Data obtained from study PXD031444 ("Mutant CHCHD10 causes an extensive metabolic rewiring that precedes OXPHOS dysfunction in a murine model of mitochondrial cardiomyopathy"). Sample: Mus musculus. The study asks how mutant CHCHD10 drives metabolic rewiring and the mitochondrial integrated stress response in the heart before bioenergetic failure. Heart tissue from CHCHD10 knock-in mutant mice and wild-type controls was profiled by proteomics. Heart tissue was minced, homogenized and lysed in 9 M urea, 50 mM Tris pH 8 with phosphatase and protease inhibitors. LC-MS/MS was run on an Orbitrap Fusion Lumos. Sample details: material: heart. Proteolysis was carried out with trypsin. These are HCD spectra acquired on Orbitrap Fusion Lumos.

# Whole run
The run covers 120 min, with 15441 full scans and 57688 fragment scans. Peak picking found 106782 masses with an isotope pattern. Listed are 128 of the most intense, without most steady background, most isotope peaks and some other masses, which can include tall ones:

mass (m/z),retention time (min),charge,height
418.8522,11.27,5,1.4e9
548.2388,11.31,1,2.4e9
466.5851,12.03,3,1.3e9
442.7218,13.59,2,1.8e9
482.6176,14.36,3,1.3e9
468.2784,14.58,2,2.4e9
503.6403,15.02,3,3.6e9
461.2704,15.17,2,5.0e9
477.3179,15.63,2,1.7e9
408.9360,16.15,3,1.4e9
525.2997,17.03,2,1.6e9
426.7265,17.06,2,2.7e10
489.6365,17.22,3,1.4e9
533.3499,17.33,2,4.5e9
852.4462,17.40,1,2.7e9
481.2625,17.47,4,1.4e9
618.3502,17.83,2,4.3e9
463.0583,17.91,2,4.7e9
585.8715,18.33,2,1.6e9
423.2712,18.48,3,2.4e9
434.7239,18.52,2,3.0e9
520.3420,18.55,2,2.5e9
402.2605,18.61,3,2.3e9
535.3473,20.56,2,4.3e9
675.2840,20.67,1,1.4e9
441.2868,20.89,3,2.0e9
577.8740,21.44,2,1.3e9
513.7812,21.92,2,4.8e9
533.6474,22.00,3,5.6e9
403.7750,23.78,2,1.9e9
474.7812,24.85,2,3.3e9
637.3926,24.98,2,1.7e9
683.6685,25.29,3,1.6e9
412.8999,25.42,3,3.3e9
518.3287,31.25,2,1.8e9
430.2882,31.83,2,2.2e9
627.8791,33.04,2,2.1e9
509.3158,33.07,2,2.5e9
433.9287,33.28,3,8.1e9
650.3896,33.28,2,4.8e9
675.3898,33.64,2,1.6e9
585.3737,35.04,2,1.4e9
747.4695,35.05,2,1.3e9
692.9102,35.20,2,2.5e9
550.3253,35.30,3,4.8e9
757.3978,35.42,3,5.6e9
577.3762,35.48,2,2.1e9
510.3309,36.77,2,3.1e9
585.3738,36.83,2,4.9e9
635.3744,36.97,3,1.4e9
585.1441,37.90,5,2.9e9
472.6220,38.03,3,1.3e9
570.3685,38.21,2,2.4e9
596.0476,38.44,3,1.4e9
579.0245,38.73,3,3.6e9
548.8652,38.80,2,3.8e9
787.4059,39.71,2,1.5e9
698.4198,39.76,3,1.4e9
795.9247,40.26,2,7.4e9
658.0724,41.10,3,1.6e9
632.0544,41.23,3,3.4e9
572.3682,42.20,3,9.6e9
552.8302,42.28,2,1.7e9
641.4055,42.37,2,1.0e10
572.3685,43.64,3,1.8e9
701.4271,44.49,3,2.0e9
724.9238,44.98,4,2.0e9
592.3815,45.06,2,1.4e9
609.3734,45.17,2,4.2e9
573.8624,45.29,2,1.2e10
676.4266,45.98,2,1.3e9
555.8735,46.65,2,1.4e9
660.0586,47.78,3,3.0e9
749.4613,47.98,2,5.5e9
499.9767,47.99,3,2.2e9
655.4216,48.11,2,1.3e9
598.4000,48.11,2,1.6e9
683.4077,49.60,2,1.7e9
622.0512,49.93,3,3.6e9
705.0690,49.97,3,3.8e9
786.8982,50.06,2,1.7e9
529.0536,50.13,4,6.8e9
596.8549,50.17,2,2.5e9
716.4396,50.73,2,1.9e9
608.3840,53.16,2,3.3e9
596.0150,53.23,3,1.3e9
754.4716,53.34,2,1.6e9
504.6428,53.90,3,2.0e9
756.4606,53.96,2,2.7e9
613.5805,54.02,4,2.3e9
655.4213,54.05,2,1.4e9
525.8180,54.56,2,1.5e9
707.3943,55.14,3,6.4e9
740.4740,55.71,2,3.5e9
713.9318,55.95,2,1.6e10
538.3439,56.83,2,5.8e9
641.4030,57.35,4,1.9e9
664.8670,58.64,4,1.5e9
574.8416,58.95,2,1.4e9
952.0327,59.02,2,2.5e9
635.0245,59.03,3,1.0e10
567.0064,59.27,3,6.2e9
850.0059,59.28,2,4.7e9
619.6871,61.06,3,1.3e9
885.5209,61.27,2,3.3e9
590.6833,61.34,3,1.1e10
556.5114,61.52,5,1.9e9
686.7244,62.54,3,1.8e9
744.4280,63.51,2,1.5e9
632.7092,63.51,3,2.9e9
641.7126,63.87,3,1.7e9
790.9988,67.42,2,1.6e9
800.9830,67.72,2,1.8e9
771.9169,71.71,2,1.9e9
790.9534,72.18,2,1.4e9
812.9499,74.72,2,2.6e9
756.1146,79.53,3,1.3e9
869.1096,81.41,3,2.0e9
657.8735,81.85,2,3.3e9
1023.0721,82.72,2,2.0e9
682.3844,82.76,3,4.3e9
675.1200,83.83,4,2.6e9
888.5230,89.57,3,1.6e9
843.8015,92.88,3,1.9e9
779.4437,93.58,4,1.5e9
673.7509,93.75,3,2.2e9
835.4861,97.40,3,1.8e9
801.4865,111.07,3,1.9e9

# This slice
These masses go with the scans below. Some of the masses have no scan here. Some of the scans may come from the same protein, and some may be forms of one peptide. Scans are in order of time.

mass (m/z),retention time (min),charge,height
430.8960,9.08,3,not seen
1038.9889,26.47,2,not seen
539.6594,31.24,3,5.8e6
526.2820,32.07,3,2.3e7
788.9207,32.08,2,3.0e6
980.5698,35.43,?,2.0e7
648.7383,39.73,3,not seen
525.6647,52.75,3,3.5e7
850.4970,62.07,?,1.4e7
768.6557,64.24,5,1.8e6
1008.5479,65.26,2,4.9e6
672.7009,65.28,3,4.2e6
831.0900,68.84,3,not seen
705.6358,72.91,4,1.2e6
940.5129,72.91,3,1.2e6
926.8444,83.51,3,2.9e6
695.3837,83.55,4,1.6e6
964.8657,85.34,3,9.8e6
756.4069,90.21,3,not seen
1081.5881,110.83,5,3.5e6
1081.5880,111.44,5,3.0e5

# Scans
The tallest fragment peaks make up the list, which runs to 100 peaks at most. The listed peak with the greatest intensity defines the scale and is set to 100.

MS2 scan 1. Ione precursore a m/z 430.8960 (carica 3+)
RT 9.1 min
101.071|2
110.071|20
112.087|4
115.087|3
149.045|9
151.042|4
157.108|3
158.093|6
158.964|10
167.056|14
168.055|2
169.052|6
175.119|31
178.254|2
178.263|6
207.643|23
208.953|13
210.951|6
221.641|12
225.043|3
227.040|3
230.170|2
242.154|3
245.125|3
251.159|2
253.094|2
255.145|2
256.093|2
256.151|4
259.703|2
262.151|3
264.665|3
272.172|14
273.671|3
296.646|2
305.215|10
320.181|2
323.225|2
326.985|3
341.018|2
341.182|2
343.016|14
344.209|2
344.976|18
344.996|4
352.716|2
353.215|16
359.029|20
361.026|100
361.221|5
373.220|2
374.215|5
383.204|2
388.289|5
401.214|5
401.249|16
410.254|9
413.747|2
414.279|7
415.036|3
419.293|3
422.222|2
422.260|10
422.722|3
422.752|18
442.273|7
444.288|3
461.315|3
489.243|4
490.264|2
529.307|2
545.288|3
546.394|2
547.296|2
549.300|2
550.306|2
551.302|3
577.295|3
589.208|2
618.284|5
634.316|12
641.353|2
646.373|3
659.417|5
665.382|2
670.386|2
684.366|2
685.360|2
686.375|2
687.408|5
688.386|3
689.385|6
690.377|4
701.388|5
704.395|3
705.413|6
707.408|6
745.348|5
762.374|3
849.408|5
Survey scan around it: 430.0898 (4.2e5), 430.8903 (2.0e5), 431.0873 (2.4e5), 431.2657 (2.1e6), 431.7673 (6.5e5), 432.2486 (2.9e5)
What it could be:
1) [TMTpro]-HSQGSEVSR (prob. 0.99)
Labelled peaks:
Q immonium 101.071
H immonium 110.071
R-NH3 immonium 112.087
y1-H2O 157.108
y1-NH3 158.093
y1 175.119
b1²⁺ 221.641
y2-NH3 245.125
b2-H2O²⁺ 256.151
y2 262.151
tag ion 305.215
b3-H2O²⁺ 320.181
y3 361.221
b5²⁺ 401.214
a1 414.279
b1 442.273
y4 490.264
b2 529.307
y5 577.295
y6 634.316
y7-NH3 745.348
y7 762.374
y8 849.408

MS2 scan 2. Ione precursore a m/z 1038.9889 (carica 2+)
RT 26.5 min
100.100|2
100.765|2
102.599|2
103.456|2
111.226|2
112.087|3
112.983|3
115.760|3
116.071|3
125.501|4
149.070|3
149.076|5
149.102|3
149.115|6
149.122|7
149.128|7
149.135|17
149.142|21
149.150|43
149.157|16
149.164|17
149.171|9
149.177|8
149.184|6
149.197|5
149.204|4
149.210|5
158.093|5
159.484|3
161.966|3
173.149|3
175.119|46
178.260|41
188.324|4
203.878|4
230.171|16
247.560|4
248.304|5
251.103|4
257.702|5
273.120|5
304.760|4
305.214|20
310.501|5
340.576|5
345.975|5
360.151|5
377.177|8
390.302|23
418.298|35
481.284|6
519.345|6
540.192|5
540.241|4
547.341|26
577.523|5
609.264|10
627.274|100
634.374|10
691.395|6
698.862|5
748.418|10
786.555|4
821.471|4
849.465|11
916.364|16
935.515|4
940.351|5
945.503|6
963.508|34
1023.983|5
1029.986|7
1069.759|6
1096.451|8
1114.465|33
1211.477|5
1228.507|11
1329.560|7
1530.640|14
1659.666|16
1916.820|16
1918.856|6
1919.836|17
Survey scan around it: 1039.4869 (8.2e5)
What it could be:
1) [TMTpro]-LESGGTNPTSSDSYSDR (prob. 0.99)
Labelled peaks:
R-NH3 immonium 112.087
y1-NH3 158.093
y1 175.119
SY internal 251.103
y2-NH3 273.120
tag ion 305.214
y3-NH3 360.151
y3 377.177
a1 390.302
b1 418.298
a2 519.345
y4 540.241
b2 547.341
y5-H2O 609.264
y5 627.274
b3 634.374
b4 691.395
b5 748.418
a6 821.471
b6 849.465
y8 916.364
a7 935.515
b7-H2O 945.503
b7 963.508
p-H2O²⁺ 1029.986
y10-H2O 1096.451
y10 1114.465
y11-NH3 1211.477
y11 1228.507
y12 1329.560
y15 1530.640
y16 1659.666

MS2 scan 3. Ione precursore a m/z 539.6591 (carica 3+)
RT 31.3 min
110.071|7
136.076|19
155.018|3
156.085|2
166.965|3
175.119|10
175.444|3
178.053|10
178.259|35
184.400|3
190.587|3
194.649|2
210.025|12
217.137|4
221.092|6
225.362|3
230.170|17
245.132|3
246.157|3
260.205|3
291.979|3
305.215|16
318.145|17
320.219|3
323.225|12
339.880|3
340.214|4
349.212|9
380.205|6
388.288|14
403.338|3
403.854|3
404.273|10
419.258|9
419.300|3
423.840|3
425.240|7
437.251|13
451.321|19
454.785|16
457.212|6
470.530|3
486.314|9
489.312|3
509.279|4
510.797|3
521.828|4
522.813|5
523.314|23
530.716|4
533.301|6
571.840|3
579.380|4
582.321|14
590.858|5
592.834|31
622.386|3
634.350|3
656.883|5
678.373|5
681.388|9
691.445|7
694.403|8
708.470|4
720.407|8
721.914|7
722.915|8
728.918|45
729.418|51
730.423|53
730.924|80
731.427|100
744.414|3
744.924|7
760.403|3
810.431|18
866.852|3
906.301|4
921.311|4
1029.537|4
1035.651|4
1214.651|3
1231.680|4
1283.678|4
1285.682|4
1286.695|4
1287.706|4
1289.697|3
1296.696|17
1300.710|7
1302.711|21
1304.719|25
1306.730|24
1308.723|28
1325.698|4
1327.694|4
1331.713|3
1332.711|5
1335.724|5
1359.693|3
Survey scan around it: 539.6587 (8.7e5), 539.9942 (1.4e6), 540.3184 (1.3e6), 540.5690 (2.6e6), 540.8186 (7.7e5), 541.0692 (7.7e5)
What it could be:
1) [TMTpro]-NYVEVTRK[TMTpro] (prob. 0.90)
Labelled peaks:
Y immonium 136.076
tag ion 305.215
y4²⁺ 404.273
b1 419.258
y1 451.321
b2 582.321
y7-H2O²⁺ 590.858
b3 681.388
y3-NH3 691.445
y3 708.470
b4 810.431
y6 1035.651

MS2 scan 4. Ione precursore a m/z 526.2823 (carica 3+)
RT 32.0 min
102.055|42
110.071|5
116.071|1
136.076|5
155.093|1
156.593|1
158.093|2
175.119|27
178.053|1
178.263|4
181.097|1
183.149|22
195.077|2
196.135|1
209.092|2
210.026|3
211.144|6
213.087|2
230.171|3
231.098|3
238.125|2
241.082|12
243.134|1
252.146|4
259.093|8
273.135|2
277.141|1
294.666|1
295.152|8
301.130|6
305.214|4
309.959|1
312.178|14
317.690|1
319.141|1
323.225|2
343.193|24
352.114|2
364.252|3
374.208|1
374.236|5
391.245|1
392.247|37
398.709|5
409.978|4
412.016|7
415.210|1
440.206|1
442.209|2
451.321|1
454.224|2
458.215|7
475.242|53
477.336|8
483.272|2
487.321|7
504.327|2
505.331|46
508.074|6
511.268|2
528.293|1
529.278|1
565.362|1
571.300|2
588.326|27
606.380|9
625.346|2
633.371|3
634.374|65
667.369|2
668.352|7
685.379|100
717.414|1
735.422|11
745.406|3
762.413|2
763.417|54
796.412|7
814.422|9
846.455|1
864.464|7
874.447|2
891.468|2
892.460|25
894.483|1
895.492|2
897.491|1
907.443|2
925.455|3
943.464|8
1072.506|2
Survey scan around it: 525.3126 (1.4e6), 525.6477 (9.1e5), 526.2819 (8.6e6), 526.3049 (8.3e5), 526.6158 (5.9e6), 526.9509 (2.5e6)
What it could be:
1) [TMTpro]-SLEEEPIYHR (prob. 0.99)
Labelled peaks:
E immonium 102.055
H immonium 110.071
Y immonium 136.076
y2²⁺ 156.593
y1-NH3 158.093
y1 175.119
PI-CO internal 183.149
PI internal 211.144
EE-CO internal 231.098
y3²⁺ 238.125
EE-H2O internal 241.082
LE internal 243.134
EE internal 259.093
YH-CO internal 273.135
y4²⁺ 294.666
y2-NH3 295.152
YH internal 301.130
tag ion 305.214
y2 312.178
y5²⁺ 343.193
a1 364.252
PIY internal 374.208
b1 392.247
y6-H2O²⁺ 398.709
y3-NH3 458.215
y3 475.242
a2 477.336
b2-H2O 487.321
b2 505.331
PIYH internal 511.268
y4-NH3 571.300
y4 588.326
a3 606.380
b3 634.374
y5-NH3 668.352
y5 685.379
a4 735.422
b4-H2O 745.406
b4 763.417
y6-H2O 796.412
y6 814.422
a5 864.464
b5-H2O 874.447
b5 892.460
y7-H2O 925.455
y7 943.464
y8 1072.506

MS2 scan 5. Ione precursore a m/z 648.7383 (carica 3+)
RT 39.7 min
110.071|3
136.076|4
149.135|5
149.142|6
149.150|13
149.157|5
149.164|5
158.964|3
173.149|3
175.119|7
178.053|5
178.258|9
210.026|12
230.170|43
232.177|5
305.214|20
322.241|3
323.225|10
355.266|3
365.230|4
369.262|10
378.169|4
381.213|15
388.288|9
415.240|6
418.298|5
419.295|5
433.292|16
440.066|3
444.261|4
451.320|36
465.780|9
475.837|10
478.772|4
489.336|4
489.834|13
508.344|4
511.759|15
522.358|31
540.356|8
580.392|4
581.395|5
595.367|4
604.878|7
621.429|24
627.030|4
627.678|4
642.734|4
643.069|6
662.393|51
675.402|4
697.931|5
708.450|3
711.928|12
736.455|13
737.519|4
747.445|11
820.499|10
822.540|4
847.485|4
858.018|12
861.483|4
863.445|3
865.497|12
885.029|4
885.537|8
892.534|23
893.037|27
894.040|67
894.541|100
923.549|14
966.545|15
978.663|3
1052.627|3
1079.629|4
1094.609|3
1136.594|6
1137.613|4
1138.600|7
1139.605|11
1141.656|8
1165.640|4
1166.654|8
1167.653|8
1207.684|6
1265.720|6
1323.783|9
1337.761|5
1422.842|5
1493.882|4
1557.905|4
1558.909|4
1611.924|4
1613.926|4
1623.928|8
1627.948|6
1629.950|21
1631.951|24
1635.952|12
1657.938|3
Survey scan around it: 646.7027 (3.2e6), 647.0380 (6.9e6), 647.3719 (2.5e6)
What it could be:
1) [TMTpro]-K[TMTpro]QLTEDVAK[TMTpro] (prob. 0.99)
Labelled peaks:
tag ion 305.214
b1²⁺ 369.262
b2²⁺ 433.292
y1 451.320
b3²⁺ 489.834
y2 522.358
b4²⁺ 540.356
b5²⁺ 604.878
y3 621.429
p-H2O³⁺ 642.734
p-H2O³⁺ M+1 643.069
b6²⁺ 662.393
b7²⁺ 711.928
y4 736.455
b1 737.519
b8²⁺ 747.445
y5-H2O 847.485
y5 865.497
y6 966.545
b3 978.663
y7 1079.629
y8 1207.684
b6 1323.783
b7 1422.842
b8 1493.882

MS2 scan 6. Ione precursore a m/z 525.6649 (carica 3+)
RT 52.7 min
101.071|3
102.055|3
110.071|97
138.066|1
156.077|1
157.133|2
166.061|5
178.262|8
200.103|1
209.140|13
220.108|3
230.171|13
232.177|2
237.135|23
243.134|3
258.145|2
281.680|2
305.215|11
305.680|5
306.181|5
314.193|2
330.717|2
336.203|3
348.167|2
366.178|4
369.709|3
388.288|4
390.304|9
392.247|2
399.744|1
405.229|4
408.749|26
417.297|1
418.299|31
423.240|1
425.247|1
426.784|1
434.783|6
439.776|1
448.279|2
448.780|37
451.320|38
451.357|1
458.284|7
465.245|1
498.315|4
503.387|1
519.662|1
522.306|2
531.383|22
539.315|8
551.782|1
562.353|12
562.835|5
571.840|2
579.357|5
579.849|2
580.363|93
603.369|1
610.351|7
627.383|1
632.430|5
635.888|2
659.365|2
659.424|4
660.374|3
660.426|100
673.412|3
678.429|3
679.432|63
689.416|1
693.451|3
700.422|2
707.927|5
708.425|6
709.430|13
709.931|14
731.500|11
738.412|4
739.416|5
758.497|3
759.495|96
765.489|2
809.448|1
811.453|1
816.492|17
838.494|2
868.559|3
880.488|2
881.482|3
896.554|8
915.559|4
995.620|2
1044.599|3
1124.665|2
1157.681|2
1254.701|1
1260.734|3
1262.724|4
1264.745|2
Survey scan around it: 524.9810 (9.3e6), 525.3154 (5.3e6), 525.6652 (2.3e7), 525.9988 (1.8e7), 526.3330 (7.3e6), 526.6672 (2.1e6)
What it could be:
1) [TMTpro]-IIEVHVEK[TMTpro] (prob. 0.99)
Labelled peaks:
E immonium 102.055
H immonium 110.071
VH-CO internal 209.140
VH internal 237.135
IE internal 243.134
y2-H2O²⁺ 281.680
tag ion 305.215
VHV internal 336.203
EVH-H2O internal 348.167
EVH internal 366.178
a1 390.304
y4-H2O²⁺ 399.744
y4²⁺ 408.749
b1 418.299
b5-H2O²⁺ 439.776
b5²⁺ 448.780
y1 451.320
y5²⁺ 458.284
EVHV internal 465.245
b6²⁺ 498.315
a2 503.387
p-H2O³⁺ 519.662
b2 531.383
y2-H2O 562.353
b7²⁺ 562.835
y2 580.363
a3 632.430
b3 660.426
y3 679.432
a4 731.500
b4 759.495
y4 816.492
a5 868.559
b5 896.554
y5 915.559
b6 995.620
y6 1044.599
b7 1124.665
y7 1157.681
Another precursor seems to contribute: [TMTpro]-SFAQAAIEK[TMTpro] [z=3] - b2 539.315, b3 610.351, y3 693.451, b4 738.412, b5 809.448, b6 880.488

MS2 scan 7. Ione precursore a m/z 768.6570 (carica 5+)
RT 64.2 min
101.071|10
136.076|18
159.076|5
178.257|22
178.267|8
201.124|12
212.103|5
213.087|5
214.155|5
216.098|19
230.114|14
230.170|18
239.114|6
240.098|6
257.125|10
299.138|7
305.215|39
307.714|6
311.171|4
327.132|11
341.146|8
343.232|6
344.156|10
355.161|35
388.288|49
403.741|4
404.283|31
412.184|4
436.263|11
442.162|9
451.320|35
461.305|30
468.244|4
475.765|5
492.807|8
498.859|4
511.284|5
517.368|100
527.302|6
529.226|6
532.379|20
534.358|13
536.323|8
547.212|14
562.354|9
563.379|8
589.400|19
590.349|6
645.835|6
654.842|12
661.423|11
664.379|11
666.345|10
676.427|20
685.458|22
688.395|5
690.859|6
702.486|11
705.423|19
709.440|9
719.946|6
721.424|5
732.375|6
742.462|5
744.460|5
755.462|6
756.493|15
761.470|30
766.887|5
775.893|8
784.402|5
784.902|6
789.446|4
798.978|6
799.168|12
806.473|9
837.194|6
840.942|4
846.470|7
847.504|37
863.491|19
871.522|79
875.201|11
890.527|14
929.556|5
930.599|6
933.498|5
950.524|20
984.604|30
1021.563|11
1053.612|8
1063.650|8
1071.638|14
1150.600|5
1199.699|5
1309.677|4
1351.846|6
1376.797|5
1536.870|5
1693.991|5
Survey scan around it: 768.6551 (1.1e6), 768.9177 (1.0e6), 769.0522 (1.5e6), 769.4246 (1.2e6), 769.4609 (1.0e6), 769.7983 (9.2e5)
What it could be:
1) VK[TMTpro]ETQYYDILGVK[TMTpro]PSASPEEIK[TMTpro]K[TMTpro] (prob. 0.99)
Labelled peaks:
Q immonium 101.071
Y immonium 136.076
tag ion 305.215
YYD internal 442.162
y1 451.320
y3²⁺ 498.859
b6²⁺ 527.302
b2 532.379
y4²⁺ 563.379
GVK[TMTpro] internal 589.400
b3 661.423
b8²⁺ 666.345
y6²⁺ 676.427
LGVK[TMTpro] internal 702.486
y11³⁺ 709.440
y7²⁺ 719.946
y12³⁺ 742.462
b4-H2O 744.460
y8²⁺ 755.462
y13³⁺ 761.470
y9²⁺ 798.978
y14³⁺ 799.168
y10²⁺ 847.504
y16³⁺ 875.201
b5 890.527
y17³⁺ 929.556
y11²⁺ 1063.650
y6 1351.846
y10 1693.991

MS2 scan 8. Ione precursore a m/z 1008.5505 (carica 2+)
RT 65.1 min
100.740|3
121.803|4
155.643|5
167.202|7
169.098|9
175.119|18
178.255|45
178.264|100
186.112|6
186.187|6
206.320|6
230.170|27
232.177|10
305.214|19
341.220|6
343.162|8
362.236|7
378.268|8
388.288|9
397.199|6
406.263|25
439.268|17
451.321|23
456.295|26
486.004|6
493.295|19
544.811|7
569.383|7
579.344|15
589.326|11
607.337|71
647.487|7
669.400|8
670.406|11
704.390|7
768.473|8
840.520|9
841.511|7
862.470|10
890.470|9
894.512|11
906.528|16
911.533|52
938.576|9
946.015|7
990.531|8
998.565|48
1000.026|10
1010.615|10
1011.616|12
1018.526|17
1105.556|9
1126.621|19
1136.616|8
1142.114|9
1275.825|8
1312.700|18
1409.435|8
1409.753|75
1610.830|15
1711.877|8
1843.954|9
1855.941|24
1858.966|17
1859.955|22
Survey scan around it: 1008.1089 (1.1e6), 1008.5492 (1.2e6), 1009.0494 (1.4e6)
What it could be:
1) [TMTpro]-TSNPWQSPSGTLPALR (prob. 0.99)
Labelled peaks:
PA internal 169.098
y1 175.119
tag ion 305.214
PSGT internal 343.162
a1 378.268
b1 406.263
y4-NH3 439.268
y4 456.295
b2 493.295
y5 569.383
a3 579.344
b3-H2O 589.326
b3 607.337
b4 704.390
a5 862.470
b5 890.470
y9-NH3 894.512
y9 911.533
a6 990.531
y10 998.565
p-NH3²⁺ 1000.026
b6 1018.526
b7 1105.556
y11 1126.621
y12 1312.700
y13 1409.753
y15 1610.830
b14-NH3 1711.877

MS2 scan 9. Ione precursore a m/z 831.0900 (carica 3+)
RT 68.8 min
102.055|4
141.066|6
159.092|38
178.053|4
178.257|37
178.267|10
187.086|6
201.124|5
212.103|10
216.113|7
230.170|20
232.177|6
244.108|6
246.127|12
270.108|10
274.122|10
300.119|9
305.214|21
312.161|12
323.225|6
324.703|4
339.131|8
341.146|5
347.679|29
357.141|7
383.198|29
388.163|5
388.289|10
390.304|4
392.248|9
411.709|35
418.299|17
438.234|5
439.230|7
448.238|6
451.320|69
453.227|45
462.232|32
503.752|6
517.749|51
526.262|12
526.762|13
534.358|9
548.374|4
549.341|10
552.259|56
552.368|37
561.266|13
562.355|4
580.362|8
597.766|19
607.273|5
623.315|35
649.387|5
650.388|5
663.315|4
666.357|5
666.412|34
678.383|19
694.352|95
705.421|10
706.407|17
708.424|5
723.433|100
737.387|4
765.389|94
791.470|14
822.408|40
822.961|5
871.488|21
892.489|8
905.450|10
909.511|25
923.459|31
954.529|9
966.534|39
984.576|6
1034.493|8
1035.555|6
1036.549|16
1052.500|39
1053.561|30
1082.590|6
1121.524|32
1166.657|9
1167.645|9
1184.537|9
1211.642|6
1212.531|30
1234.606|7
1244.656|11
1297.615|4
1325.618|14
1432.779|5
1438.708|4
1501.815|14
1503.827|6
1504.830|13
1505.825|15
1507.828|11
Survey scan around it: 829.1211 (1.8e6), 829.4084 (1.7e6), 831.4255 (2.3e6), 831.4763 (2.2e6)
What it could be:
1) [TMTpro]-SC[Carbamidomethyl]AAAGTEC[Carbamidomethyl]LISGWGNTK[TMTpro] (prob. 0.99)
Labelled peaks:
E immonium 102.055
W immonium 159.092
IS internal 201.124
GW-CO internal 216.113
GW internal 244.108
C[Carbamidomethyl]L-CO internal 246.127
C[Carbamidomethyl]L internal 274.122
tag ion 305.214
y3-H2O²⁺ 324.703
SGWG internal 388.163
b1 392.248
y1 451.320
y2-H2O 534.358
y2 552.368
b3 623.315
y3-NH3 649.387
a4 666.357
y3 666.412
b4 694.352
y4-H2O 705.421
y4-NH3 706.407
y4 723.433
b5 765.389
b6 822.408
y5-NH3 892.489
b7-H2O 905.450
y5 909.511
b7 923.459
y6 966.534
b8-H2O 1034.493
y7-H2O 1035.555
y7-NH3 1036.549
b8 1052.500
y7 1053.561
y8 1166.657
a9 1184.537
b9 1212.531
a10 1297.615
b10 1325.618
b11 1438.708
Another precursor seems to contribute: [TMTpro]-LMEIYQEK[TMTpro] [z=2] - b2 549.341, y2 580.362, b3 678.383, y3 708.424, b4 791.470, y4 871.488, b5 954.529, y5 984.576, b6 1082.590, y7 1244.656

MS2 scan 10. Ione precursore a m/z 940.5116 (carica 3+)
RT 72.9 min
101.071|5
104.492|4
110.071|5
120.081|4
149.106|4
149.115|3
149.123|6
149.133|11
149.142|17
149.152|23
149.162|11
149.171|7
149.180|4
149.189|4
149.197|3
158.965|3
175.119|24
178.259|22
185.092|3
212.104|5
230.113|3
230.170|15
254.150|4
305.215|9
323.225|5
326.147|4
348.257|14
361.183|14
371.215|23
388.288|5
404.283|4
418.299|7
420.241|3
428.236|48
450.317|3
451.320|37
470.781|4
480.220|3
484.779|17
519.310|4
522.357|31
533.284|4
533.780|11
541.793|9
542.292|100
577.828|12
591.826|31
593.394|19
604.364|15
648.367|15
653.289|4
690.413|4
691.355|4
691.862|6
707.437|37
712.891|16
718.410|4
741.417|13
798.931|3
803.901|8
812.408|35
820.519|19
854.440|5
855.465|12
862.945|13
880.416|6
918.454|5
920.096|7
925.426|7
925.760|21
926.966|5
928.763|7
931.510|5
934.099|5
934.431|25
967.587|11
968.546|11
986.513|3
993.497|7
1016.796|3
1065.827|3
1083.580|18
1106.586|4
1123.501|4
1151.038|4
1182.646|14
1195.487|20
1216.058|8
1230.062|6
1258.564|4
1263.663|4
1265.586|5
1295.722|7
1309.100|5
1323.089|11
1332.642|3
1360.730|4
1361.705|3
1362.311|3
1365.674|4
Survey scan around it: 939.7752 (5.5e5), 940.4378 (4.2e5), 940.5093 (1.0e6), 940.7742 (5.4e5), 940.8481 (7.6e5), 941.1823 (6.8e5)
What it could be:
1) [TMTpro]-LGEHNIDVLEGNEQFINAAK[TMTpro] (prob. 0.99)
Labelled peaks:
Q immonium 101.071
H immonium 110.071
F immonium 120.081
tag ion 305.215
b4²⁺ 371.215
b1 418.299
b5²⁺ 428.236
y1 451.320
HNID internal 480.220
b6²⁺ 484.779
y2 522.357
b7-H2O²⁺ 533.284
b7-NH3²⁺ 533.780
b7²⁺ 542.292
b8²⁺ 591.826
y3 593.394
b3 604.364
b9²⁺ 648.367
y4-NH3 690.413
y4 707.437
b10²⁺ 712.891
b4 741.417
y5 820.519
b5 855.465
b13²⁺ 862.945
b14-NH3²⁺ 918.454
b14²⁺ 926.966
y6 967.587
b6 968.546
b7 1083.580
b8 1182.646
b9 1295.722

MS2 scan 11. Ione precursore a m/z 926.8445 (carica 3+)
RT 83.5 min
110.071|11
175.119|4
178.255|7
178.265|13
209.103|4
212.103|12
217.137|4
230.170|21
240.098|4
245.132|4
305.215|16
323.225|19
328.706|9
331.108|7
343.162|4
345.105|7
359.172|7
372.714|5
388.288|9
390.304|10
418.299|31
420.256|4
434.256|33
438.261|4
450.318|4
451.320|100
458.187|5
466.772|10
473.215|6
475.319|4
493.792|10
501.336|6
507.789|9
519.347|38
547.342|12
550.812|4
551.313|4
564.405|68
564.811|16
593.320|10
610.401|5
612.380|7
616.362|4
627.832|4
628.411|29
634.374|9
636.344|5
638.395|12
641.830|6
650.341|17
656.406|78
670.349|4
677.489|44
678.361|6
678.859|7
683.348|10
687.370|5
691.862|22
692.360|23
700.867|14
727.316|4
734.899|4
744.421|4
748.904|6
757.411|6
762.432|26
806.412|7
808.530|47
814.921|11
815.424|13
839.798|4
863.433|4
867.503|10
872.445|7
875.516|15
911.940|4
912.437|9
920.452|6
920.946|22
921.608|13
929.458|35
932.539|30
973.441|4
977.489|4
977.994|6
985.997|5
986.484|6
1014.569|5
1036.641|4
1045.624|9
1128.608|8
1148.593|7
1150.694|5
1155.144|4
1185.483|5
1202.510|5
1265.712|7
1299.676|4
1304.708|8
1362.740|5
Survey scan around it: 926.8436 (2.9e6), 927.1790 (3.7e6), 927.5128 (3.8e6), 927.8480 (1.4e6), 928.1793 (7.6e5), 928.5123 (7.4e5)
What it could be:
1) [TMTpro]-ITHPNFNGNTLDNDIMLIK[TMTpro] (prob. 0.99)
Labelled peaks:
H immonium 110.071
PN internal 212.103
IM-CO internal 217.137
IM internal 245.132
tag ion 305.215
b3²⁺ 328.706
LDN internal 343.162
DND internal 345.105
PNF internal 359.172
a1 390.304
b1 418.299
b5²⁺ 434.256
y1 451.320
LDND internal 458.187
PNFN internal 473.215
b2-H2O 501.336
b6²⁺ 507.789
b2 519.347
y2 564.405
b7²⁺ 564.811
b8²⁺ 593.320
a3 628.411
b3-H2O 638.395
b9-NH3²⁺ 641.830
b9²⁺ 650.341
b3 656.406
y3 677.489
b10-H2O²⁺ 691.862
b10-H2O²⁺ M+1 692.360
b10²⁺ 700.867
b11²⁺ 757.411
b12-NH3²⁺ 806.412
y4 808.530
b12²⁺ 814.921
b12²⁺ M+1 815.424
b13-NH3²⁺ 863.433
b5 867.503
b14-H2O²⁺ 920.452
b14-NH3²⁺ 920.946
y5 921.608
b14²⁺ 929.458
b15-NH3²⁺ 977.489
b15-NH3²⁺ M+1 977.994
b15²⁺ 985.997
b6 1014.569
y6 1036.641
b7 1128.608
y7 1150.694
y8 1265.712
b9 1299.676

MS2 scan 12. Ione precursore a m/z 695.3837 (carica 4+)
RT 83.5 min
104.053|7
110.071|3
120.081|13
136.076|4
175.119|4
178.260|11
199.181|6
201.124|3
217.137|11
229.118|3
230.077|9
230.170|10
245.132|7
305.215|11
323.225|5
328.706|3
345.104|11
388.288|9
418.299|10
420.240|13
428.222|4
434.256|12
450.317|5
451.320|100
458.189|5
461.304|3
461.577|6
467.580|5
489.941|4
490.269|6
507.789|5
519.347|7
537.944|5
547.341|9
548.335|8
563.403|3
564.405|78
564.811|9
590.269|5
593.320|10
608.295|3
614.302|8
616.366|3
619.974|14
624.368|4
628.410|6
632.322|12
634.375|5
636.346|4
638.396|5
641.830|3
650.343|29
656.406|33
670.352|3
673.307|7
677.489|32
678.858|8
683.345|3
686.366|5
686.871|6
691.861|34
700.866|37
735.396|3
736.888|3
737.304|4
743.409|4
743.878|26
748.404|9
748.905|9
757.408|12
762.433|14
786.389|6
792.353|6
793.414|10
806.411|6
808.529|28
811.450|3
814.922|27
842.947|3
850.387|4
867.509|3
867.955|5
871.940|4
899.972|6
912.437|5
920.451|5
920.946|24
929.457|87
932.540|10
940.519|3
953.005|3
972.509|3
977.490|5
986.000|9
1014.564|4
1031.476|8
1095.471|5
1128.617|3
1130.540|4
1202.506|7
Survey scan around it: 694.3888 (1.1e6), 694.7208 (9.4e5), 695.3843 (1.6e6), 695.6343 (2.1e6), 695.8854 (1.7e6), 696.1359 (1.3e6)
Same neutral mass as scan 11, at another charge and at about the same time. Recurring here: that scan's b11²⁺, b12²⁺, b14²⁺, b15²⁺, y1, y2, y3 and y4.
What it could be:
1) [TMTpro]-ITHPNFNGNTLDNDIMLIK[TMTpro] (prob. 0.99)
Labelled peaks:
M immonium 104.053
H immonium 110.071
F immonium 120.081
LD-CO internal 201.124
IM-CO internal 217.137
LD internal 229.118
DN internal 230.077
IM internal 245.132
tag ion 305.215
b3²⁺ 328.706
DND internal 345.104
b1 418.299
b5²⁺ 434.256
y1 451.320
LDND internal 458.189
b6²⁺ 507.789
b2 519.347
y2 564.405
b7²⁺ 564.811
b8²⁺ 593.320
a3 628.410
b3-H2O 638.396
b9-NH3²⁺ 641.830
b9²⁺ 650.343
b3 656.406
y3 677.489
b10-H2O²⁺ 691.861
b10²⁺ 700.866
b11-H2O²⁺ 748.404
b11-H2O²⁺ M+1 748.905
b11²⁺ 757.408
b12-NH3²⁺ 806.411
y4 808.529
b12²⁺ 814.922
b5 867.509
b13²⁺ 871.940
b14-H2O²⁺ 920.451
b14-NH3²⁺ 920.946
b14²⁺ 929.457
b15-NH3²⁺ 977.490
b15²⁺ 986.000
b6 1014.564
b7 1128.617

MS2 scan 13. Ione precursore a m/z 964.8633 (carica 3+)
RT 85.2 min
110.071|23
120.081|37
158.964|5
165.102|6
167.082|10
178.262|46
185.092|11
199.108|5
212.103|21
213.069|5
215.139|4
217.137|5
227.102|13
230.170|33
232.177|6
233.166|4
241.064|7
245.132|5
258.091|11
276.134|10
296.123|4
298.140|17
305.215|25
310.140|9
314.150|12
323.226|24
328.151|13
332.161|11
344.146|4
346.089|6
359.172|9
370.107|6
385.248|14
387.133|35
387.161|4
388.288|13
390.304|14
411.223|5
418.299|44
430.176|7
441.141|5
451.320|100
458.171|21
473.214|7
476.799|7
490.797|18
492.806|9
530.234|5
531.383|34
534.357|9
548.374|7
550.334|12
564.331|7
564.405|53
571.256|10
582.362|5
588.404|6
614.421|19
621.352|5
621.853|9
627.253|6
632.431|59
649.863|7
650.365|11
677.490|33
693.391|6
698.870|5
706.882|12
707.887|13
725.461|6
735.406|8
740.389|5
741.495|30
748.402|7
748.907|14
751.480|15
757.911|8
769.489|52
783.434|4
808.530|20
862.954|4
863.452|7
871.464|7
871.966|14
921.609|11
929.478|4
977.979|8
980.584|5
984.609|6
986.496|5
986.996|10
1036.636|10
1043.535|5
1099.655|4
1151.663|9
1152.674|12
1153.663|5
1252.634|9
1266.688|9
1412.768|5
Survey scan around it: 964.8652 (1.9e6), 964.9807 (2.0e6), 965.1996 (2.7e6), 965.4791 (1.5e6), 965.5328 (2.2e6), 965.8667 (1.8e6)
Relative to scan 11, this peptide measures about 114.06 Da heavier. Recurring here: that scan's b1, y1, y2, y3, y4, y5 and y6. Shifted by that mass, divided by the ion's charge: that scan's b14²⁺ to 986.496 (b15²⁺ here).
What it could be:
1) [TMTpro]-IITHPNFNGNTLDN[Deamidated]DIMLIK[TMTpro] (prob. 0.98)
Labelled peaks:
H immonium 110.071
F immonium 120.081
PN internal 212.103
IT internal 215.139
IM-CO internal 217.137
IM internal 245.132
tag ion 305.215
LDN[Deamidated] internal 344.146
DN[Deamidated]D internal 346.089
PNF internal 359.172
b4²⁺ 385.248
NGNT internal 387.161
a1 390.304
b1 418.299
y1 451.320
PNFN internal 473.214
b6²⁺ 490.797
PNFNG internal 530.234
b2 531.383
b7²⁺ 564.331
y2 564.405
b3-H2O 614.421
b8²⁺ 621.352
b3 632.431
b9²⁺ 649.863
b9²⁺ M+1 650.365
y3 677.490
b10²⁺ 706.882
a4 741.495
b11-H2O²⁺ 748.402
b4-H2O 751.480
b4 769.489
y4 808.530
b13-NH3²⁺ 862.954
b13-NH3²⁺ M+1 863.452
b13²⁺ 871.464
b13²⁺ M+1 871.966
y5 921.609
b15-NH3²⁺ 977.979
b6 980.584
b15²⁺ 986.496
b15²⁺ M+1 986.996
y6 1036.636
y7 1151.663
y7 M+1 1152.674
y8 1266.688
b10 1412.768

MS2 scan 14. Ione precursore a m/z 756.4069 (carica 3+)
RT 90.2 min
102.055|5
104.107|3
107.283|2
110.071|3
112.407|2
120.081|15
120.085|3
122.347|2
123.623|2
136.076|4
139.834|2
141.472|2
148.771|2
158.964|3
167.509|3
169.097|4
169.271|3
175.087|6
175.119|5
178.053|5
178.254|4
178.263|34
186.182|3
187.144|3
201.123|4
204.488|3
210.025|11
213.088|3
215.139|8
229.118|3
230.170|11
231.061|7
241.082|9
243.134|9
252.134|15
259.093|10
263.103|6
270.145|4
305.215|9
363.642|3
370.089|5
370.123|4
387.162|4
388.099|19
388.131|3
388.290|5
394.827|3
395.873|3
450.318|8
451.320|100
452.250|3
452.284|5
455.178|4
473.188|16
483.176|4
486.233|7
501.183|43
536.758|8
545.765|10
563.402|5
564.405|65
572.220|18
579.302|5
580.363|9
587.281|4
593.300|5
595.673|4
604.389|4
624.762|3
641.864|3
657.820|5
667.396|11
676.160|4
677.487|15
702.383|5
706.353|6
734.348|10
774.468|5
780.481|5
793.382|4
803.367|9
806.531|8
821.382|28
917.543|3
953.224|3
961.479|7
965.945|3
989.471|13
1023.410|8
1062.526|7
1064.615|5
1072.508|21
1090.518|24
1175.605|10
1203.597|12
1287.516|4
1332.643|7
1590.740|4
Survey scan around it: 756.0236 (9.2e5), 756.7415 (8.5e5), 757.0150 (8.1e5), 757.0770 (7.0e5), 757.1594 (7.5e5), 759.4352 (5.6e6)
What it could be:
1) DRDVTFSPATIEEELIK[TMTpro] (prob. 0.99)
Labelled peaks:
E immonium 102.055
F immonium 120.081
PA internal 169.097
TI-CO internal 187.144
VT internal 201.123
TI internal 215.139
EE-H2O internal 241.082
IE internal 243.134
PAT-H2O internal 252.134
EE internal 259.093
PAT internal 270.145
tag ion 305.215
b3 387.162
y1 451.320
b4 486.233
b10-H2O²⁺ 536.758
b10²⁺ 545.765
y2 564.405
b5 587.281
b11-H2O²⁺ 593.300
b12-H2O²⁺ 657.820
y3 677.487
a6 706.353
b6 734.348
a7 793.382
b7-H2O 803.367
y4 806.531
b7 821.382
a9 961.479
b9 989.471
a10 1062.526
y6 1064.615
b10-H2O 1072.508
b10 1090.518
a11 1175.605
b11 1203.597
b12 1332.643
b14 1590.740

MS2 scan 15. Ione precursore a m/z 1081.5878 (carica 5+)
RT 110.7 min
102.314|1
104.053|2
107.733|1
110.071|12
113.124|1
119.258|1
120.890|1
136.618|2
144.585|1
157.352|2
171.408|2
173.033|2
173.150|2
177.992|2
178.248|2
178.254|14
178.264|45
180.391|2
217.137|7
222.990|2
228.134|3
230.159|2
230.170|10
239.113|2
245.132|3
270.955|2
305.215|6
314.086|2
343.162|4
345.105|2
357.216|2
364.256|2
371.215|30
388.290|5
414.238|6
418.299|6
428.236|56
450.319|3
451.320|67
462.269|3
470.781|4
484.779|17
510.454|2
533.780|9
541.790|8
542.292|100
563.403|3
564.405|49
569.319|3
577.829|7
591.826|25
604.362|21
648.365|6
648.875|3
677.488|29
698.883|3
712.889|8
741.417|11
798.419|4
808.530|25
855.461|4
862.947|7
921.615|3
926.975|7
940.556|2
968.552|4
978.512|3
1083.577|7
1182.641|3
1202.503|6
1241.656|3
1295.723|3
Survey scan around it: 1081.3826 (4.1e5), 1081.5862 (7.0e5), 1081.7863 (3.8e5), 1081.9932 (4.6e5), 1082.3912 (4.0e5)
What it could be:
1) [TMTpro]-LGEHNIDVLEGNEQFINAAK[TMTpro]IITHPNFNGNTLDNDIM[Oxidation]LIK[TMTpro] (prob. 0.45)
2) [TMTpro]-LGEHNIDVLEGNEQFINAAK[TMTpro]IITH[Oxidation]PNFNGNTLDNDIMLIK[TMTpro] (prob. 0.30)
3) [TMTpro]-LGEHNIDVLEGNEQFINAAK[TMTpro]IITHP[Oxidation]NFNGNTLDNDIMLIK[TMTpro] (prob. 0.10)
Same sequence; the site is what is uncertain.
Labelled peaks, assuming the first:
M immonium 104.053
H immonium 110.071
NI internal 228.134
TH internal 239.113
tag ion 305.215
NID internal 343.162
DND internal 345.105
b4²⁺ 371.215
b1 418.299
b5²⁺ 428.236
y1 451.320
b6²⁺ 484.779
b7-NH3²⁺ 533.780
b7²⁺ 542.292
y2 564.405
b8²⁺ 591.826
b3 604.362
b9²⁺ 648.365
y3 677.488
b10²⁺ 712.889
b4 741.417
b12²⁺ 798.419
b5 855.461
b13²⁺ 862.947
b14²⁺ 926.975
a6 940.556
b6 968.552
b7 1083.577
b8 1182.641
b9 1295.723

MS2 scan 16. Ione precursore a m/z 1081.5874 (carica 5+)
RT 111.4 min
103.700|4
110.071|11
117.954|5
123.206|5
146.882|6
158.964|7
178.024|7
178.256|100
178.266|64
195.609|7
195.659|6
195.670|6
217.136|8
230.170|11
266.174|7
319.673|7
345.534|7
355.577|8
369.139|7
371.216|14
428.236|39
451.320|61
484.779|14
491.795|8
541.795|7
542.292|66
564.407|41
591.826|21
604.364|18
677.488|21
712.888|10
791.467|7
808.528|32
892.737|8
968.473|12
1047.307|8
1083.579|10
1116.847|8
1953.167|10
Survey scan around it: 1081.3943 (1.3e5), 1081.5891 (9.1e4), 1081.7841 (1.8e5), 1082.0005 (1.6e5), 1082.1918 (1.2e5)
Compared with scan 10, this peptide measures about 2584.39 Da heavier. Shared peaks include that scan's b4²⁺, b5²⁺, b6²⁺, b7, b7²⁺, b8²⁺, b10²⁺ and y1.
What it could be:
1) [TMTpro]-LGEHNIDVLEGNEQFINAAK[TMTpro]IITHPNFNGNTLDNDIM[Oxidation]LIK[TMTpro] (prob. 0.80)
2) [TMTpro]-LGEHNIDVLEGNEQFINAAK[TMTpro]IITH[Oxidation]PNFNGNTLDNDIMLIK[TMTpro] (prob. 0.05)
Same sequence; the site is what is uncertain.
Labelled peaks, assuming the first:
H immonium 110.071
b4²⁺ 371.216
b5²⁺ 428.236
y1 451.320
b6²⁺ 484.779
b7²⁺ 542.292
y2 564.407
b8²⁺ 591.826
b3 604.364
y3 677.488
b10²⁺ 712.888
b7 1083.579

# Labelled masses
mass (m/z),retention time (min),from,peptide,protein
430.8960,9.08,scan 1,[TMTpro]-HSQGSEVSR,Myom1
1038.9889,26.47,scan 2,[TMTpro]-LESGGTNPTSSDSYSDR,Ppp1r12b
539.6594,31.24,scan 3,[TMTpro]-NYVEVTRK[TMTpro],Mtx1
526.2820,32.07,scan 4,[TMTpro]-SLEEEPIYHR,Ppp1r12b
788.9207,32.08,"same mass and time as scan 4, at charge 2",[TMTpro]-SLEEEPIYHR,Ppp1r12b
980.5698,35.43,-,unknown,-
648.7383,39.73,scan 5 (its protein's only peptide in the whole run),[TMTpro]-K[TMTpro]QLTEDVAK[TMTpro],Otud6b (rests on one peptide)
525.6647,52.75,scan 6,[TMTpro]-IIEVHVEK[TMTpro],Dnaja4
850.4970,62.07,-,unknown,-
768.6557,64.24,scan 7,VK[TMTpro]ETQYYDILGVK[TMTpro]PSASPEEIK[TMTpro]K[TMTpro],Dnaja4
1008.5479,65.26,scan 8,[TMTpro]-TSNPWQSPSGTLPALR,Mtx1
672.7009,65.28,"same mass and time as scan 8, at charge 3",[TMTpro]-TSNPWQSPSGTLPALR,Mtx1
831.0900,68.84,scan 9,[TMTpro]-SC[Carbamidomethyl]AAAGTEC[Carbamidomethyl]LISGWGNTK[TMTpro],"Trypsin (P00761) of Sus scrofa, a contaminant"
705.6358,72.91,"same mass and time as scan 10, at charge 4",[TMTpro]-LGEHNIDVLEGNEQFINAAK[TMTpro],"Trypsin (P00761) of Sus scrofa, a contaminant"
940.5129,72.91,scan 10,[TMTpro]-LGEHNIDVLEGNEQFINAAK[TMTpro],"Trypsin (P00761) of Sus scrofa, a contaminant"
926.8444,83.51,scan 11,[TMTpro]-ITHPNFNGNTLDNDIMLIK[TMTpro],"Trypsin (P00761) of Sus scrofa, a contaminant"
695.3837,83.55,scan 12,[TMTpro]-ITHPNFNGNTLDNDIMLIK[TMTpro],"Trypsin (P00761) of Sus scrofa, a contaminant"
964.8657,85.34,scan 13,[TMTpro]-IITHPNFNGNTLDN[Deamidated]DIMLIK[TMTpro],"Trypsin (P00761) of Sus scrofa, a contaminant"
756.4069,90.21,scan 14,DRDVTFSPATIEEELIK[TMTpro],Manf
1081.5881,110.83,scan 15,[TMTpro]-LGEHNIDVLEGNEQFINAAK[TMTpro]IITHPNFNGNTLDNDIM[Oxidation]LIK[TMTpro] (site uncertain),"Trypsin (P00761) of Sus scrofa, a contaminant"
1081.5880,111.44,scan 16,[TMTpro]-LGEHNIDVLEGNEQFINAAK[TMTpro]IITHPNFNGNTLDNDIM[Oxidation]LIK[TMTpro] (site uncertain),"Trypsin (P00761) of Sus scrofa, a contaminant"

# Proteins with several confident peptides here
- Scans 2 and 4: 2 peptides of Protein phosphatase 1 regulatory subunit 12B (Ppp1r12b, Q8BG95). These scans cover residues 705-714 and 831-847 of its 976 residues.
- Scans 3 and 8: 2 peptides of Metaxin-1 (Mtx1, P47802). These scans cover residues 42-57 and 118-125 of its 317 residues.
- Scans 6 and 7: 2 peptides of DnaJ homolog subfamily A member 4 (Dnaja4, Q9JMC3). These scans cover residues 2-24 and 208-215 of its 397 residues.
- Scans 9, 10, 11, 12, 13, 15 and 16: 5 peptides of Trypsin (P00761, Sus scrofa), a common contaminant. These scans cover residues 58-97 and 116-133 of its 231 residues.